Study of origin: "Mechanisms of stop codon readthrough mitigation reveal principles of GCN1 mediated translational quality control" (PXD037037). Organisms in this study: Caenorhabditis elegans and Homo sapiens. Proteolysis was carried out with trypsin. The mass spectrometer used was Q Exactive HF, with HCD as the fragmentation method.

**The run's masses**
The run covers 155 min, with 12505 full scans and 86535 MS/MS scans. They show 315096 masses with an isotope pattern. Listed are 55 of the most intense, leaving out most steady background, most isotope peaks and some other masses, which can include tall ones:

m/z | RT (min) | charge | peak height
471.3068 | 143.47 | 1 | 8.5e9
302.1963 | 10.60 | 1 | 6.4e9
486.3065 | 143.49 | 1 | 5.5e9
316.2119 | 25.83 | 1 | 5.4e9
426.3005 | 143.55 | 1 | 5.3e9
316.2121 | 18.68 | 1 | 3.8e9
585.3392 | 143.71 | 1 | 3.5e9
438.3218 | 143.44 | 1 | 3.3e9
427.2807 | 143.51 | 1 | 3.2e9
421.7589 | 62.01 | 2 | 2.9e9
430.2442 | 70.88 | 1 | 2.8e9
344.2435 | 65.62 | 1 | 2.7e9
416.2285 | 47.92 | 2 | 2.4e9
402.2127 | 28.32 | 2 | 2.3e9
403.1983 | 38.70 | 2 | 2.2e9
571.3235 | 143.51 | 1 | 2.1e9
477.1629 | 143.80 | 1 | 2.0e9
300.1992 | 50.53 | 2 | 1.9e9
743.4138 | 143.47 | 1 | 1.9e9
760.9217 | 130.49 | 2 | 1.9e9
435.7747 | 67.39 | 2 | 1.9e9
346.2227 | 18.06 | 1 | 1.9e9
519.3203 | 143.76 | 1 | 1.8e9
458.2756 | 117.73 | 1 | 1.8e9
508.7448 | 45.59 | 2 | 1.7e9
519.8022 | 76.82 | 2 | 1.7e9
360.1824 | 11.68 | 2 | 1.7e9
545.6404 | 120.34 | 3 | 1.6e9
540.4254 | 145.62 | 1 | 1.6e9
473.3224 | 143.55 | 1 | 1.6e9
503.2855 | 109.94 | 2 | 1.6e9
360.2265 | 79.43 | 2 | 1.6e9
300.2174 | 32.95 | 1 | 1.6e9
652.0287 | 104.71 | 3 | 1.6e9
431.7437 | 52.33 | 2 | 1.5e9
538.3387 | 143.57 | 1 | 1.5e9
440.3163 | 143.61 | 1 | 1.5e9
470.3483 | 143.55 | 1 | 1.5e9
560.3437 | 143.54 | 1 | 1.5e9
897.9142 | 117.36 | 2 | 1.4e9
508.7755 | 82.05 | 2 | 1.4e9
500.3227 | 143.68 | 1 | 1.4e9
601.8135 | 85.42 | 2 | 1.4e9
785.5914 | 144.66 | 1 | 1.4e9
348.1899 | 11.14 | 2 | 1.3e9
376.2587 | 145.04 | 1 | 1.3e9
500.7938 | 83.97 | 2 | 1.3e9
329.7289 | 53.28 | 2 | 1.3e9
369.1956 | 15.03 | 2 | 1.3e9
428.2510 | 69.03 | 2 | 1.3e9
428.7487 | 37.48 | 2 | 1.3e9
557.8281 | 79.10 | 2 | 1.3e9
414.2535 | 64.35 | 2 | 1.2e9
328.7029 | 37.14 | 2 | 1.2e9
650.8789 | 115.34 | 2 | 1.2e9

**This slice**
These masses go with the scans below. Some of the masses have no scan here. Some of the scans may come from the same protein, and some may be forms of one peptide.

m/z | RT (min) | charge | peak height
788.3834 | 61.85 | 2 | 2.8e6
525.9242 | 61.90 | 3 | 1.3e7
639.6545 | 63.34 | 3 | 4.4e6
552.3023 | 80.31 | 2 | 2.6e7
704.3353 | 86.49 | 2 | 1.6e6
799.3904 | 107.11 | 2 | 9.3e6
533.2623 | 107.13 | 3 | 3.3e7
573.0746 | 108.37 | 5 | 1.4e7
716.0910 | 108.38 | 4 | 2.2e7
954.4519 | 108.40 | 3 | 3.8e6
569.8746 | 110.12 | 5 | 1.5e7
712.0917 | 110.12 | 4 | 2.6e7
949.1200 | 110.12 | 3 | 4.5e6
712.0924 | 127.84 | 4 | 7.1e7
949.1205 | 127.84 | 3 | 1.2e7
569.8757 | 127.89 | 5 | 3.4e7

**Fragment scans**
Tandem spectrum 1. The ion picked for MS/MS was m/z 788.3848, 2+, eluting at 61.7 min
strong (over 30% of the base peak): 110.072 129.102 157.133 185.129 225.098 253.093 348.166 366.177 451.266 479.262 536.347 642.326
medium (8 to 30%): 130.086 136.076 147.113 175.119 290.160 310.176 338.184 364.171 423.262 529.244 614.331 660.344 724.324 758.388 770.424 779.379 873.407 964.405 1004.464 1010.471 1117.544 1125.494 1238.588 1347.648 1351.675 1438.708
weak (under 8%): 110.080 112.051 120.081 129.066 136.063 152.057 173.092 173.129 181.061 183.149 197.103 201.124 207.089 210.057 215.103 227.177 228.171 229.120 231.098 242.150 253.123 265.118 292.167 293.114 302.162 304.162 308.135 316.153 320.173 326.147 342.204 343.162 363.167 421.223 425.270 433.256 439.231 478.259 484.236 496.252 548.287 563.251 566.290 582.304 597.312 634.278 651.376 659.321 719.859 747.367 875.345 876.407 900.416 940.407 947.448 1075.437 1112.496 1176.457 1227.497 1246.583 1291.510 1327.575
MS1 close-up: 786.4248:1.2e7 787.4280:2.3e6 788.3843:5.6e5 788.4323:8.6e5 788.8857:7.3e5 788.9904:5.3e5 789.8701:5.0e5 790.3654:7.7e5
Proposed peptide: HSLIDHDVYYSAR (prob. 99%)
Fragment ions: 479.262: LIDH internal; 366.177: IDH internal; 110.072: immonium H; 225.098: b2+; 451.266: b4+; 175.119: y1+; 1010.471: y8+; 1125.494: y9+; 136.076: immonium Y; 338.184: b3+; 758.388: y6+; 779.379: parent-H2O++; 1238.588: y10+; 873.407: y7+; 1438.708: y12+; 1351.675: y11+; 342.204: LID internal; 566.290: b5+; 659.321: y5+; 496.252: y4+; 563.251: y9++; 320.173: b3-H2O+; 719.859: y12++; 197.103: a2+; 433.256: b4-H2O+; 207.089: b2-H2O+; 548.287: b5-H2O+

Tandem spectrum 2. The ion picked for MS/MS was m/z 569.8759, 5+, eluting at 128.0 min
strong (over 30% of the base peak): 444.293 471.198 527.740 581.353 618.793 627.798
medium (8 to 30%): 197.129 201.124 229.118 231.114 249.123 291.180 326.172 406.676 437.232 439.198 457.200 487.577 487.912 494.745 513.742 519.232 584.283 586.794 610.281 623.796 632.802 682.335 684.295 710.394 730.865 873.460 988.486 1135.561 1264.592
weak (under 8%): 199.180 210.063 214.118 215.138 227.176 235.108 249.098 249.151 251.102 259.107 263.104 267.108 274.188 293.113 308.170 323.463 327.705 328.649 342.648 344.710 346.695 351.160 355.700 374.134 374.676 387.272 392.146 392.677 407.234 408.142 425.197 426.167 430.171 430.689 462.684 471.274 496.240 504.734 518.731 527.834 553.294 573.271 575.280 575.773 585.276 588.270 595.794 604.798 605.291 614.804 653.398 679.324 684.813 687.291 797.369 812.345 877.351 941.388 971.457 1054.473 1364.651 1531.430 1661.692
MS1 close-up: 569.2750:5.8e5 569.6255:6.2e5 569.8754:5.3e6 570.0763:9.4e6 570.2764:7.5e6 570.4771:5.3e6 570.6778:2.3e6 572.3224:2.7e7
Proposed peptide: M(+15.99)NREHQELLSMPVEFDYEHGLVR (prob. 99%)
Fragment ions: 471.198: b7++; 618.793: b10-H2O++; 527.740: b8++; 581.353: y5+; 627.798: b10++; 444.293: y4+; 584.283: b9++; 623.796: y10-H2O++; 632.802: y10++; 684.295: b5+; 406.676: b6++; 710.394: y6+; 988.486: y8+; 873.460: y7+; 1135.561: y9+; 291.180: y5++; 494.745: y8++; 1264.592: y10+; 197.129: PV internal; 730.865: y12++; 326.172: PVE internal; 229.118: VE internal; 682.335: y11++; 201.124: LS internal; 437.232: y7++; 487.912: y12+++ M+1; 487.577: y12+++; 519.232: b8-NH3++; 374.134: EFD-H2O internal; 575.280: b9-H2O++; 941.388: b7+; 263.104: FD internal; 274.188: y2+; 346.695: y6-H2O++; 342.648: b5++; 812.345: b6+; 462.684: b7-NH3++; 588.270: PVEFD internal; 387.272: y3+; 293.113: YE internal; 518.731: b8-H2O++; 392.146: EFD internal; 1054.473: b8+; 575.773: b9-NH3++; 227.176: LL internal; 971.457: y8-NH3+; 408.142: DYE internal; 249.098: EH-H2O internal; 267.108: EH internal; 430.171: YEH internal; 235.108: FD-CO internal; 199.180: LL-CO internal; 355.700: y6++; 308.170: HGL internal; 426.167: FDY internal

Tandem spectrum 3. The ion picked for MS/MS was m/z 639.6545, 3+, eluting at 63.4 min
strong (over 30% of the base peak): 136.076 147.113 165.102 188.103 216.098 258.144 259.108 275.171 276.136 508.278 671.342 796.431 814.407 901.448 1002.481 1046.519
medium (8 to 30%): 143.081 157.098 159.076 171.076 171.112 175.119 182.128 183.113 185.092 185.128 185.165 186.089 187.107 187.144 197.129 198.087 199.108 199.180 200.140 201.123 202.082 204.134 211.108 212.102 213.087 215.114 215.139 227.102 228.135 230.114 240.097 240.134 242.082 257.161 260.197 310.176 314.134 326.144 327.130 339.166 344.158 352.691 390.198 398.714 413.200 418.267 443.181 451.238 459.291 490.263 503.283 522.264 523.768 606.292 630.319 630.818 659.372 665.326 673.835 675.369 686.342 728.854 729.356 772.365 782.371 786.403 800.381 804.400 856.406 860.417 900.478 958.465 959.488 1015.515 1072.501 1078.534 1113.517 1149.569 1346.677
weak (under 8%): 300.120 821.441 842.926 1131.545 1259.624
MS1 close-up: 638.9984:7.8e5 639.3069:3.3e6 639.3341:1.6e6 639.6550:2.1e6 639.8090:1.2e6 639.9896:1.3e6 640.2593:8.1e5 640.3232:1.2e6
Proposed peptide: NTQVQSNVSYHGVLDQK (prob. 99%)
Fragment ions: 147.113: y1+; 258.144: y2-NH3+; 136.076: immonium Y; 188.103: a2+; 275.171: y2+; 216.098: b2+; 796.431: y7+; 1046.519: y9+; 344.158: b3+; 659.372: y6+; 257.161: y2-H2O+; 326.144: b3-H2O+; 503.283: y4+; 729.356: y13-NH3++; 673.835: y12++; 198.087: b2-H2O+; 390.198: y3+; 630.818: y11++ M+1; 728.854: y13-H2O++; 327.130: b3-NH3+; 630.319: y11++; 772.365: b7+; 1346.677: y12+; 959.488: y8+; 398.714: y7++; 523.768: y9++; 958.465: b9+; 665.326: y12-NH3++; 842.926: y15-NH3++; 1259.624: y11+

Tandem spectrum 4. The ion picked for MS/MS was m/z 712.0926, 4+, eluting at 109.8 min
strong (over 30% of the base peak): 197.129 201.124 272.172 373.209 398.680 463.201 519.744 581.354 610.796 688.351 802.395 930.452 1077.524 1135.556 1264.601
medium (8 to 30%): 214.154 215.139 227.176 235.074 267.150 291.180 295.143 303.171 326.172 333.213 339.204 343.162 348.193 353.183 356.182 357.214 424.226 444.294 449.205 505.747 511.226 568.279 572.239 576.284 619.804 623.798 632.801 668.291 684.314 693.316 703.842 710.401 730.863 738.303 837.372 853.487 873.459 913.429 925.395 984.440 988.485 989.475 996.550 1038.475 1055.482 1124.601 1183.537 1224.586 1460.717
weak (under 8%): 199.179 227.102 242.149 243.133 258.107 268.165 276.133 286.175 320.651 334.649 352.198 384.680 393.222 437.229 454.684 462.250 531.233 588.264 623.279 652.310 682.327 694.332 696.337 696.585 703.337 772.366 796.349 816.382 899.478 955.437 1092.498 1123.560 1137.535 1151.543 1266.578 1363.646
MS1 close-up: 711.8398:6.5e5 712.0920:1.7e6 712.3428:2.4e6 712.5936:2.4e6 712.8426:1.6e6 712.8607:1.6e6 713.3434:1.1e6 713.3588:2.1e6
Same neutral mass as scan 2, in a different charge state, but 18 min earlier. A modification may sit on another residue here, which would move the fragments between the two sites. Shared peaks include that scan's y7+, y7++, y8+, y9+, y10+, y10++, y11++ and y12++.
Proposed peptide: MNREHQELLSM(+15.99)PVEFDYEHGLVR (prob. 99%)
Fragment ions: 463.201: b7++; 519.744: b8++; 201.124: LS internal; 1264.601: y10+; 581.354: y5+; 1135.556: y9+; 197.129: PV internal; 610.796: b10-H2O++; 398.680: b6++; 668.291: b5+; 730.863: y12++; 444.294: y4+; 873.459: y7+; 988.485: y8+; 576.284: b9++; 1460.717: y12+; 326.172: PVE internal; 684.314: b11-H2O++; 291.180: y5++; 710.401: y6+; 619.804: b10++; 632.801: y10++; 925.395: b7+; 215.139: EL-CO internal; 693.316: b11++; 568.279: y9++; 1038.475: b8+; 511.226: b8-NH3++; 235.074: SM(+15.99) internal; 623.798: y10-H2O++; 227.176: LL internal; 1151.543: b9+; 199.179: LL-CO internal; 588.264: PVEFD internal; 258.107: QE internal; 531.233: b4+; 454.684: b7-NH3++; 796.349: b6+; 437.229: y7++; 682.327: y11++; 243.133: EL internal; 1123.560: a9+; 772.366: y19+++; 1363.646: y11+; 334.649: b5++

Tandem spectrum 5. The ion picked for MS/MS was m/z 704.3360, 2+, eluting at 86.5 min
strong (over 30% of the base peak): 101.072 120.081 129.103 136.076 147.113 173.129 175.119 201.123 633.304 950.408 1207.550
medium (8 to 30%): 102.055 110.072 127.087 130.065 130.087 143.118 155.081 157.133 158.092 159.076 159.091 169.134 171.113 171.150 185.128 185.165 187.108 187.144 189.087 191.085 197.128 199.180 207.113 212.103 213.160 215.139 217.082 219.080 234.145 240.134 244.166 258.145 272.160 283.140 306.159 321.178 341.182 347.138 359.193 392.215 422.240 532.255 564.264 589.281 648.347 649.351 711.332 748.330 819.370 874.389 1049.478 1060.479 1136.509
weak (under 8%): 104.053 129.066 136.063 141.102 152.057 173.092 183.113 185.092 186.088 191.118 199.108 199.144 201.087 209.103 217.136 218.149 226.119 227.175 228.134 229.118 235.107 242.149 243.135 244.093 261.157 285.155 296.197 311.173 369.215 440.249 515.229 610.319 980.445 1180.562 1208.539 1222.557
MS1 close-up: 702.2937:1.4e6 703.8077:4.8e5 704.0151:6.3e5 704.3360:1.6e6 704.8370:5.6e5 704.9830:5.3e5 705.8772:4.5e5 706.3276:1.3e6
Proposed peptide: TVASVMADTPEMR (prob. 99%)
Fragment ions: 173.129: a2+; 201.123: b2+; 950.408: y8+; 633.304: y5+; 175.119: y1+; 1207.550: y11+; 819.370: y7+; 341.182: b4-H2O+; 240.134: VAS-H2O internal; 748.330: y6+; 1136.509: y10+; 258.145: VAS internal; 272.160: b3+; 306.159: y2+; 532.255: y4+; 1049.478: y9+; 102.055: immonium E; 359.193: b4+; 244.166: a3+; 158.092: y1-NH3+; 183.113: b2-H2O+; 104.053: immonium M; 515.229: y4-NH3+; 440.249: b5-H2O+

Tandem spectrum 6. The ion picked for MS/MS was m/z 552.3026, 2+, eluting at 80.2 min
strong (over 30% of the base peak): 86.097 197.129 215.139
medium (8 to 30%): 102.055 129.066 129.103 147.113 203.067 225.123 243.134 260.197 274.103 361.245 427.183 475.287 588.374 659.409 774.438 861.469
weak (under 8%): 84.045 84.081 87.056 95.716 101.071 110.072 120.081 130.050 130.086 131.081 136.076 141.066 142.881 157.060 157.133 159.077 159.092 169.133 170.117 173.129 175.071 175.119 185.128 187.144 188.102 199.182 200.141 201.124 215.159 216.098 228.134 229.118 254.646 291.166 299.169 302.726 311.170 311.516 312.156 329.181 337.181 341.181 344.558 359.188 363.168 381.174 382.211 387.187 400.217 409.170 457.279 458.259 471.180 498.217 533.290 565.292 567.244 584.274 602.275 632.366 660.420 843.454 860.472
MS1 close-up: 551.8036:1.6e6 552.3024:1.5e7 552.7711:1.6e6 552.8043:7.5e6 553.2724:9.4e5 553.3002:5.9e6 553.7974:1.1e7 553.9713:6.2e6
Proposed peptide: EISDAINTLK (prob. 99%)
Fragment ions: 215.139: a2+; 86.097: immonium L/I; 861.469: y8+; 475.287: y4+; 147.113: y1+; 659.409: y6+; 203.067: SD internal; 225.123: b2-H2O+; 243.134: b2+; 274.103: SDA internal; 588.374: y5+; 361.245: y3+; 102.055: a1+; 427.183: b4-H2O+; 774.438: y7+; 260.197: y2+; 129.103: y1-H2O+; 201.124: IS internal; 84.045: immonium E-H2O; 216.098: NT internal; 312.156: b3-H2O+; 130.086: y1-NH3+; 175.071: SD-CO internal; 458.259: y4-NH3+; 329.181: INT internal; 311.170: INT-H2O internal; 84.081: immonium K-NH3; 228.134: IN internal; 400.217: AINT internal; 843.454: y8-H2O+; 498.217: b5-H2O+; 173.129: IS-CO internal; 157.133: AI-CO internal; 387.187: ISDA internal; 457.279: y4-H2O+; 185.128: AI internal; 299.169: AIN internal; 188.102: NT-CO internal; 200.141: IN-CO internal; 87.056: immonium N

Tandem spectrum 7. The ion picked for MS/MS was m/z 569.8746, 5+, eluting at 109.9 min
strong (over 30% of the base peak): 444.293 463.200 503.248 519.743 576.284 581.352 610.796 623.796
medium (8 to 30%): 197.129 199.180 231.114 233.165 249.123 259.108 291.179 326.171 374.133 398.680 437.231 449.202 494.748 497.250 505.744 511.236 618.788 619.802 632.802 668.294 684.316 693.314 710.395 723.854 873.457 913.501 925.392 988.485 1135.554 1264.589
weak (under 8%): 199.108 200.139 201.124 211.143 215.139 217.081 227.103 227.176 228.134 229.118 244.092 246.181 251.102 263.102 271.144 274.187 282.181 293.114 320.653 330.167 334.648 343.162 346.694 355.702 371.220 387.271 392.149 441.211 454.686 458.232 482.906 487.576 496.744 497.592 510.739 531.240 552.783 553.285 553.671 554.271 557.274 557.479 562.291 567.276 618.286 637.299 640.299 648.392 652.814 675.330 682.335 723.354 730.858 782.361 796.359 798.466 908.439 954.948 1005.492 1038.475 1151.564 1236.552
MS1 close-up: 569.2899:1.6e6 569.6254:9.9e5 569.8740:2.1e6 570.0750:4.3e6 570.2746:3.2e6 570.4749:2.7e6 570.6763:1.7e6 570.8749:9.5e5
Same neutral mass as scan 4, in a different charge state and at about the same time. Recurring here: that scan's y7+, y7++, y8+, y9+, y10+, y10++, y11++ and y12++.
Proposed peptide: MNREHQELLSM(+15.99)PVEFDYEHGLVR (prob. 99%)
Fragment ions: 463.200: b7++; 610.796: b10-H2O++; 519.743: b8++; 444.293: y4+; 581.352: y5+; 623.796: y10-H2O++; 576.284: b9++; 632.802: y10++; 291.179: y5++; 710.395: y6+; 619.802: b10++; 684.316: b11-H2O++; 398.680: b6++; 988.485: y8+; 873.457: y7+; 668.294: b5+; 199.180: LL-CO internal; 511.236: b8-NH3++; 197.129: PV internal; 494.748: y8++; 437.231: y7++; 693.314: b11++; 1135.554: y9+; 1264.589: y10+; 925.392: b7+; 326.171: PVE internal; 730.858: y12++; 1038.475: b8+; 201.124: LS internal; 682.335: y11++; 229.118: VE internal; 796.359: b6+; 274.187: y2+; 567.276: b9-H2O++; 487.576: y12+++; 510.739: b8-H2O++; 227.176: LL internal; 334.648: b5++; 1151.564: b9+; 387.271: y3+; 531.240: b4+; 355.702: y6++; 346.694: y6-H2O++; 293.114: YE internal; 454.686: b7-NH3++; 640.299: a5+; 330.167: y8+++; 263.102: FD internal

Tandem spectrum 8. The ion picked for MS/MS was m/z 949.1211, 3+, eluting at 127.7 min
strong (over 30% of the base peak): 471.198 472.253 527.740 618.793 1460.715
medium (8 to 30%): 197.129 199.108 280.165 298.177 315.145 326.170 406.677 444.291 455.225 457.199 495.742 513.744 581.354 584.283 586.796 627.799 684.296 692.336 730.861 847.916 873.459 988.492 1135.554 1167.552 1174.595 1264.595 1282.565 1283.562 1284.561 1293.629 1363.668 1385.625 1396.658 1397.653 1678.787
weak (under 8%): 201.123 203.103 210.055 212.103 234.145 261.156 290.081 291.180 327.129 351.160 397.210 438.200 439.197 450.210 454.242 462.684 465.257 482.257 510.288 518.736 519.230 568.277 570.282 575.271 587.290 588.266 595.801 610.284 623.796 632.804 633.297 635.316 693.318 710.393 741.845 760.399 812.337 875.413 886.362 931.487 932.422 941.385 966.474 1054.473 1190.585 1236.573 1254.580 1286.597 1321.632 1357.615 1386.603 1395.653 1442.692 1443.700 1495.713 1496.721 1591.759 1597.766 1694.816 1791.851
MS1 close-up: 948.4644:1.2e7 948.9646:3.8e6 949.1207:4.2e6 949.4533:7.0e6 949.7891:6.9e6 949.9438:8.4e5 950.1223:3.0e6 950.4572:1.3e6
The same neutral mass as scan 4, in a different charge state, but 18 min later. A modification may sit on another residue here, which would move the fragments between the two sites. Shared peaks include that scan's y8+, y9+, y9++, y10+, y10++, y11+, y12+ and y12++.
Proposed peptide: M(+15.99)NREHQELLSMPVEFDYEHGLVR (prob. 99%)
Fragment ions: 471.198: b7++; 1460.715: y12+; 527.740: b8++; 618.793: b10-H2O++; 627.799: b10++; 1264.595: y10+; 873.459: y7+; 1135.554: y9+; 584.283: b9++; 730.861: y12++; 684.296: b5+; 988.492: y8+; 406.677: b6++; 581.354: y5+; 1385.625: b11+; 1678.787: y14+; 1363.668: y11+; 1167.552: b9+; 197.129: PV internal; 444.291: y4+; 326.170: PVE internal; 710.393: y6+; 1321.632: b11-CH4SO+; 1591.759: y13+; 1236.573: b10-H2O+; 1054.473: b8+; 693.318: b11++; 632.804: y10++; 519.230: b8-NH3++; 941.385: b7+; 1254.580: b10+; 575.271: b9-H2O++; 623.796: y10-H2O++; 518.736: b8-H2O++; 201.123: LS internal; 1443.700: y12-NH3+; 588.266: PVEFD internal; 568.277: y9++; 1190.585: b10-CH4SO+; 1442.692: y12-H2O+; 462.684: b7-NH3++; 812.337: b6+; 741.845: b12++; 291.180: y5++

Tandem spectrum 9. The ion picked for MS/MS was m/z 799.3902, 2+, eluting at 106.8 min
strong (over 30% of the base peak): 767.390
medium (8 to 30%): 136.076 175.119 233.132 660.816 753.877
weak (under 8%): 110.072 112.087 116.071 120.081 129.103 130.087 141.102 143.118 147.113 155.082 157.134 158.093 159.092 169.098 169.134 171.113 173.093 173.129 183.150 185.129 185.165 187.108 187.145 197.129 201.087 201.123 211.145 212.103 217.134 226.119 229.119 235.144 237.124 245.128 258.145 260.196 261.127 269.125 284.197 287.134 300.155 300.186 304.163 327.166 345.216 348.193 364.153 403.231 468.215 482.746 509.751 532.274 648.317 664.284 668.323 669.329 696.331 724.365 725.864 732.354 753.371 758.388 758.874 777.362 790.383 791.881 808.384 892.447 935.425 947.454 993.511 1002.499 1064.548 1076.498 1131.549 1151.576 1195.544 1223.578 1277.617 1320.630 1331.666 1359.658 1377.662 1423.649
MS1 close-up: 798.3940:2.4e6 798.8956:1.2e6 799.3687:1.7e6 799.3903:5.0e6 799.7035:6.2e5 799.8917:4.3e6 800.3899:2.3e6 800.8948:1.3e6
Proposed peptide: M(+15.99)LPFERFEEVER (prob. 99%)
Fragment ions: 767.390: parent-CH4SO++; 175.119: y1+; 660.816: y10-NH3++; 233.132: a2+; 669.329: y10++; 120.081: immonium F; 1320.630: y10-NH3+; 482.746: y7++; 725.864: y11++; 403.231: y3+; 1359.658: b11-CH4SO+; 532.274: y4+; 808.384: y6+; 1131.549: b9-CH4SO+; 158.093: y1-NH3+; 1076.498: y8-NH3+; 197.129: b2-CH4SO+; 287.134: y2-NH3+; 261.127: b2+; 1223.578: y9-NH3+; 112.087: immonium R-NH3; 1002.499: b8-CH4SO+; 1195.544: b9+; 304.163: y2+; 1423.649: b11+; 947.454: y7-NH3+

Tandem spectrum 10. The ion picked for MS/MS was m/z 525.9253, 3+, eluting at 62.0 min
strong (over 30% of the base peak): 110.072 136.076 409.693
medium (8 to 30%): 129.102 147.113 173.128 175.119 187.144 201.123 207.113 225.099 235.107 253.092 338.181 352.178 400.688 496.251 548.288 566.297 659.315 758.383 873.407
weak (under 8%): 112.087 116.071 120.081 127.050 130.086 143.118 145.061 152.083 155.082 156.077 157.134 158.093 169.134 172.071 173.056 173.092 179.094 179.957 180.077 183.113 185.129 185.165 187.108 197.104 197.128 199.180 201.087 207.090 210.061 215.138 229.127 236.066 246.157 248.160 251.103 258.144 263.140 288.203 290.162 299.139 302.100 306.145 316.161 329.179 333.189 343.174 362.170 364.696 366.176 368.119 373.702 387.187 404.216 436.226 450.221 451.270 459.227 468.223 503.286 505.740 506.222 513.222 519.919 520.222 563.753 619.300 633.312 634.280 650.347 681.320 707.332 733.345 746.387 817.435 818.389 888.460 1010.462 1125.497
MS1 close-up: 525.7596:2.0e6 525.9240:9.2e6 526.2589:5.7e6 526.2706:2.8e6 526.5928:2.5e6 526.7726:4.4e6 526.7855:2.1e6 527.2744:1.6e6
Same neutral mass as scan 1, at another charge and at about the same time. Recurring here: that scan's b5+, y1+, y4+, y5+, y6+, y7+, y8+ and y9+.
Proposed peptide: HSLIDHDVYYSAR (prob. 99%)
Fragment ions: 110.072: immonium H; 136.076: immonium Y; 409.693: b7++; 659.315: y5+; 400.688: b7-H2O++; 225.099: b2+; 175.119: y1+; 758.383: y6+; 566.297: b5+; 496.251: y4+; 873.407: y7+; 253.092: DH internal; 352.178: b6++; 338.181: b3+; 548.288: b5-H2O+; 173.128: SL-CO internal; 201.123: SL internal; 333.189: y3+; 505.740: y8++; 343.174: b6-H2O++; 158.093: y1-NH3+; 368.119: DHD internal; 451.270: b4+; 251.103: YS internal; 316.161: y3-NH3+; 1010.462: y8+; 1125.497: y9+; 207.090: b2-H2O+; 197.104: a2+; 112.087: immonium R-NH3; 459.227: b8++; 263.140: VY internal; 183.113: SL-H2O internal; 229.127: y2-NH3+; 366.176: IDH internal; 246.157: y2+; 450.221: b8-H2O++; 818.389: b7+; 519.919: parent-H2O+++
Probable co-eluting peptide: YAAILDEEK, 2+, precursor 526.27. Ions: 147.113: y1+; 235.107: b2+; 306.145: b3+; 520.222: y4+; 633.312: y5+; 817.435: y7+

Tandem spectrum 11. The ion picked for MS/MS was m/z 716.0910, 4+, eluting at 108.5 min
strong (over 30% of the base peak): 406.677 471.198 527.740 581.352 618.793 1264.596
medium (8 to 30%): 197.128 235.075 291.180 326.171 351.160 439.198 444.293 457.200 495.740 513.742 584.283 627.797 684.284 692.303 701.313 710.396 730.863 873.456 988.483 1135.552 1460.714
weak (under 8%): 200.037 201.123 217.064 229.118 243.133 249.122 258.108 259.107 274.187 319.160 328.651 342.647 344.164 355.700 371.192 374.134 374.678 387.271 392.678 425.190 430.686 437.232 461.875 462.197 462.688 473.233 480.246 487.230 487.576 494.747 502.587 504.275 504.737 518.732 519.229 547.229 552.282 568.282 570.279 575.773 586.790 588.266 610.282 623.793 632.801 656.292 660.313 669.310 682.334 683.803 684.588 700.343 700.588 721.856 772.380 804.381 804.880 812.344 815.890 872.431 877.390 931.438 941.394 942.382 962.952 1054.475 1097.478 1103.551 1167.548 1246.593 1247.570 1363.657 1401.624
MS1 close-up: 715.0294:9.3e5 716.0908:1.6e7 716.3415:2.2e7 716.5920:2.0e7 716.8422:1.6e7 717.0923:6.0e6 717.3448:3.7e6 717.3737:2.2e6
Relative to scan 2, this peptide measures about 15.99 Da heavier. Recurring here: scan 2's y8+, y8++, y9+, y10+, y10++, y11++, y12++ and y12+++.
Proposed peptide: M(+15.99)NREHQELLSM(+15.99)PVEFDYEHGLVR (prob. 99%)
Fragment ions: 471.198: b7++; 527.740: b8++; 1264.596: y10+; 618.793: b10-H2O++; 406.677: b6++; 581.352: y5+; 730.863: y12++; 1135.552: y9+; 684.284: b5+; 444.293: y4+; 873.456: y7+; 988.483: y8+; 1460.714: y12+; 584.283: b9++; 326.171: PVE internal; 291.180: y5++; 710.396: y6+; 692.303: b11-H2O++; 627.797: b10++; 197.128: PV internal; 701.313: b11++; 235.075: SM(+15.99) internal; 519.229: b8-NH3++; 568.282: y9++; 437.232: y7++; 588.266: PVEFD internal; 632.801: y10++; 1246.593: y10-H2O+; 494.747: y8++; 462.688: b7-NH3++; 1363.657: y11+; 941.394: b7+; 1054.475: b8+; 623.793: y10-H2O++; 342.647: b5++; 656.292: a5+; 547.229: b4+; 772.380: y19+++; 682.334: y11++; 1167.548: b9+; 274.187: y2+; 201.123: LS internal; 812.344: b6+; 721.856: y12-H2O++; 877.390: b7-CH4SO+; 258.108: QE internal; 462.197: b7-H2O++; 387.271: y3+; 1247.570: y10-NH3+; 487.576: y12+++; 518.732: b8-H2O++; 229.118: VE internal; 371.192: QEL internal; 1401.624: b11+; 804.880: y13++ M+1; 355.700: y6++; 217.064: SM(+15.99)-H2O internal; 575.773: b9-NH3++; 243.133: EL internal; 804.381: y13++; 344.164: M(+15.99)PV internal

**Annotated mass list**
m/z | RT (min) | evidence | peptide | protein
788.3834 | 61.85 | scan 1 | HSLIDHDVYYSAR | C17G1.2
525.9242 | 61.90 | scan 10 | HSLIDHDVYYSAR | C17G1.2
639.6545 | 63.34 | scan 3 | NTQVQSNVSYHGVLDQK | F42H10.3
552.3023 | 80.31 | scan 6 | EISDAINTLK | C17G1.2
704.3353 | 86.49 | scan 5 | TVASVMADTPEMR | F42H10.3
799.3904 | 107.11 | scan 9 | M(+15.99)LPFERFEEVER | vit-6
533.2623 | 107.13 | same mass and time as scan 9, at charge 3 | M(+15.99)LPFERFEEVER | vit-6
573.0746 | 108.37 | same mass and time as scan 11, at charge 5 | M(+15.99)NREHQELLSM(+15.99)PVEFDYEHGLVR | vit-6
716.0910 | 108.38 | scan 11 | M(+15.99)NREHQELLSM(+15.99)PVEFDYEHGLVR | vit-6
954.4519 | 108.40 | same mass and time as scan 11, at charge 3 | M(+15.99)NREHQELLSM(+15.99)PVEFDYEHGLVR | vit-6
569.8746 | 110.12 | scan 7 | MNREHQELLSM(+15.99)PVEFDYEHGLVR | vit-6
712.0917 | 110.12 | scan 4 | MNREHQELLSM(+15.99)PVEFDYEHGLVR | vit-6
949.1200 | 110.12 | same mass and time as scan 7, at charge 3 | MNREHQELLSM(+15.99)PVEFDYEHGLVR | vit-6
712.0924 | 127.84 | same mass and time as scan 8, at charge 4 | M(+15.99)NREHQELLSMPVEFDYEHGLVR | vit-6
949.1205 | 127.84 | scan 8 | M(+15.99)NREHQELLSMPVEFDYEHGLVR | vit-6
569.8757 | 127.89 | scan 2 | M(+15.99)NREHQELLSMPVEFDYEHGLVR | vit-6

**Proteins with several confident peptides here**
- Scans 1, 6 and 10: 2 peptides of Uncharacterized protein (C17G1.2, Q93240). These scans cover residues 147-169 of its 280 residues.
- Scans 2, 4, 7, 8, 9 and 11: 2 peptides of Vitellogenin-6 (vit-6, P18948). These scans cover residues 99-133 of its 1651 residues.
- Scans 3 and 5: 2 peptides of LIM and SH3 domain protein F42H10.3 (F42H10.3, P34416). These scans cover residues 62-74 and 114-130 of its 335 residues.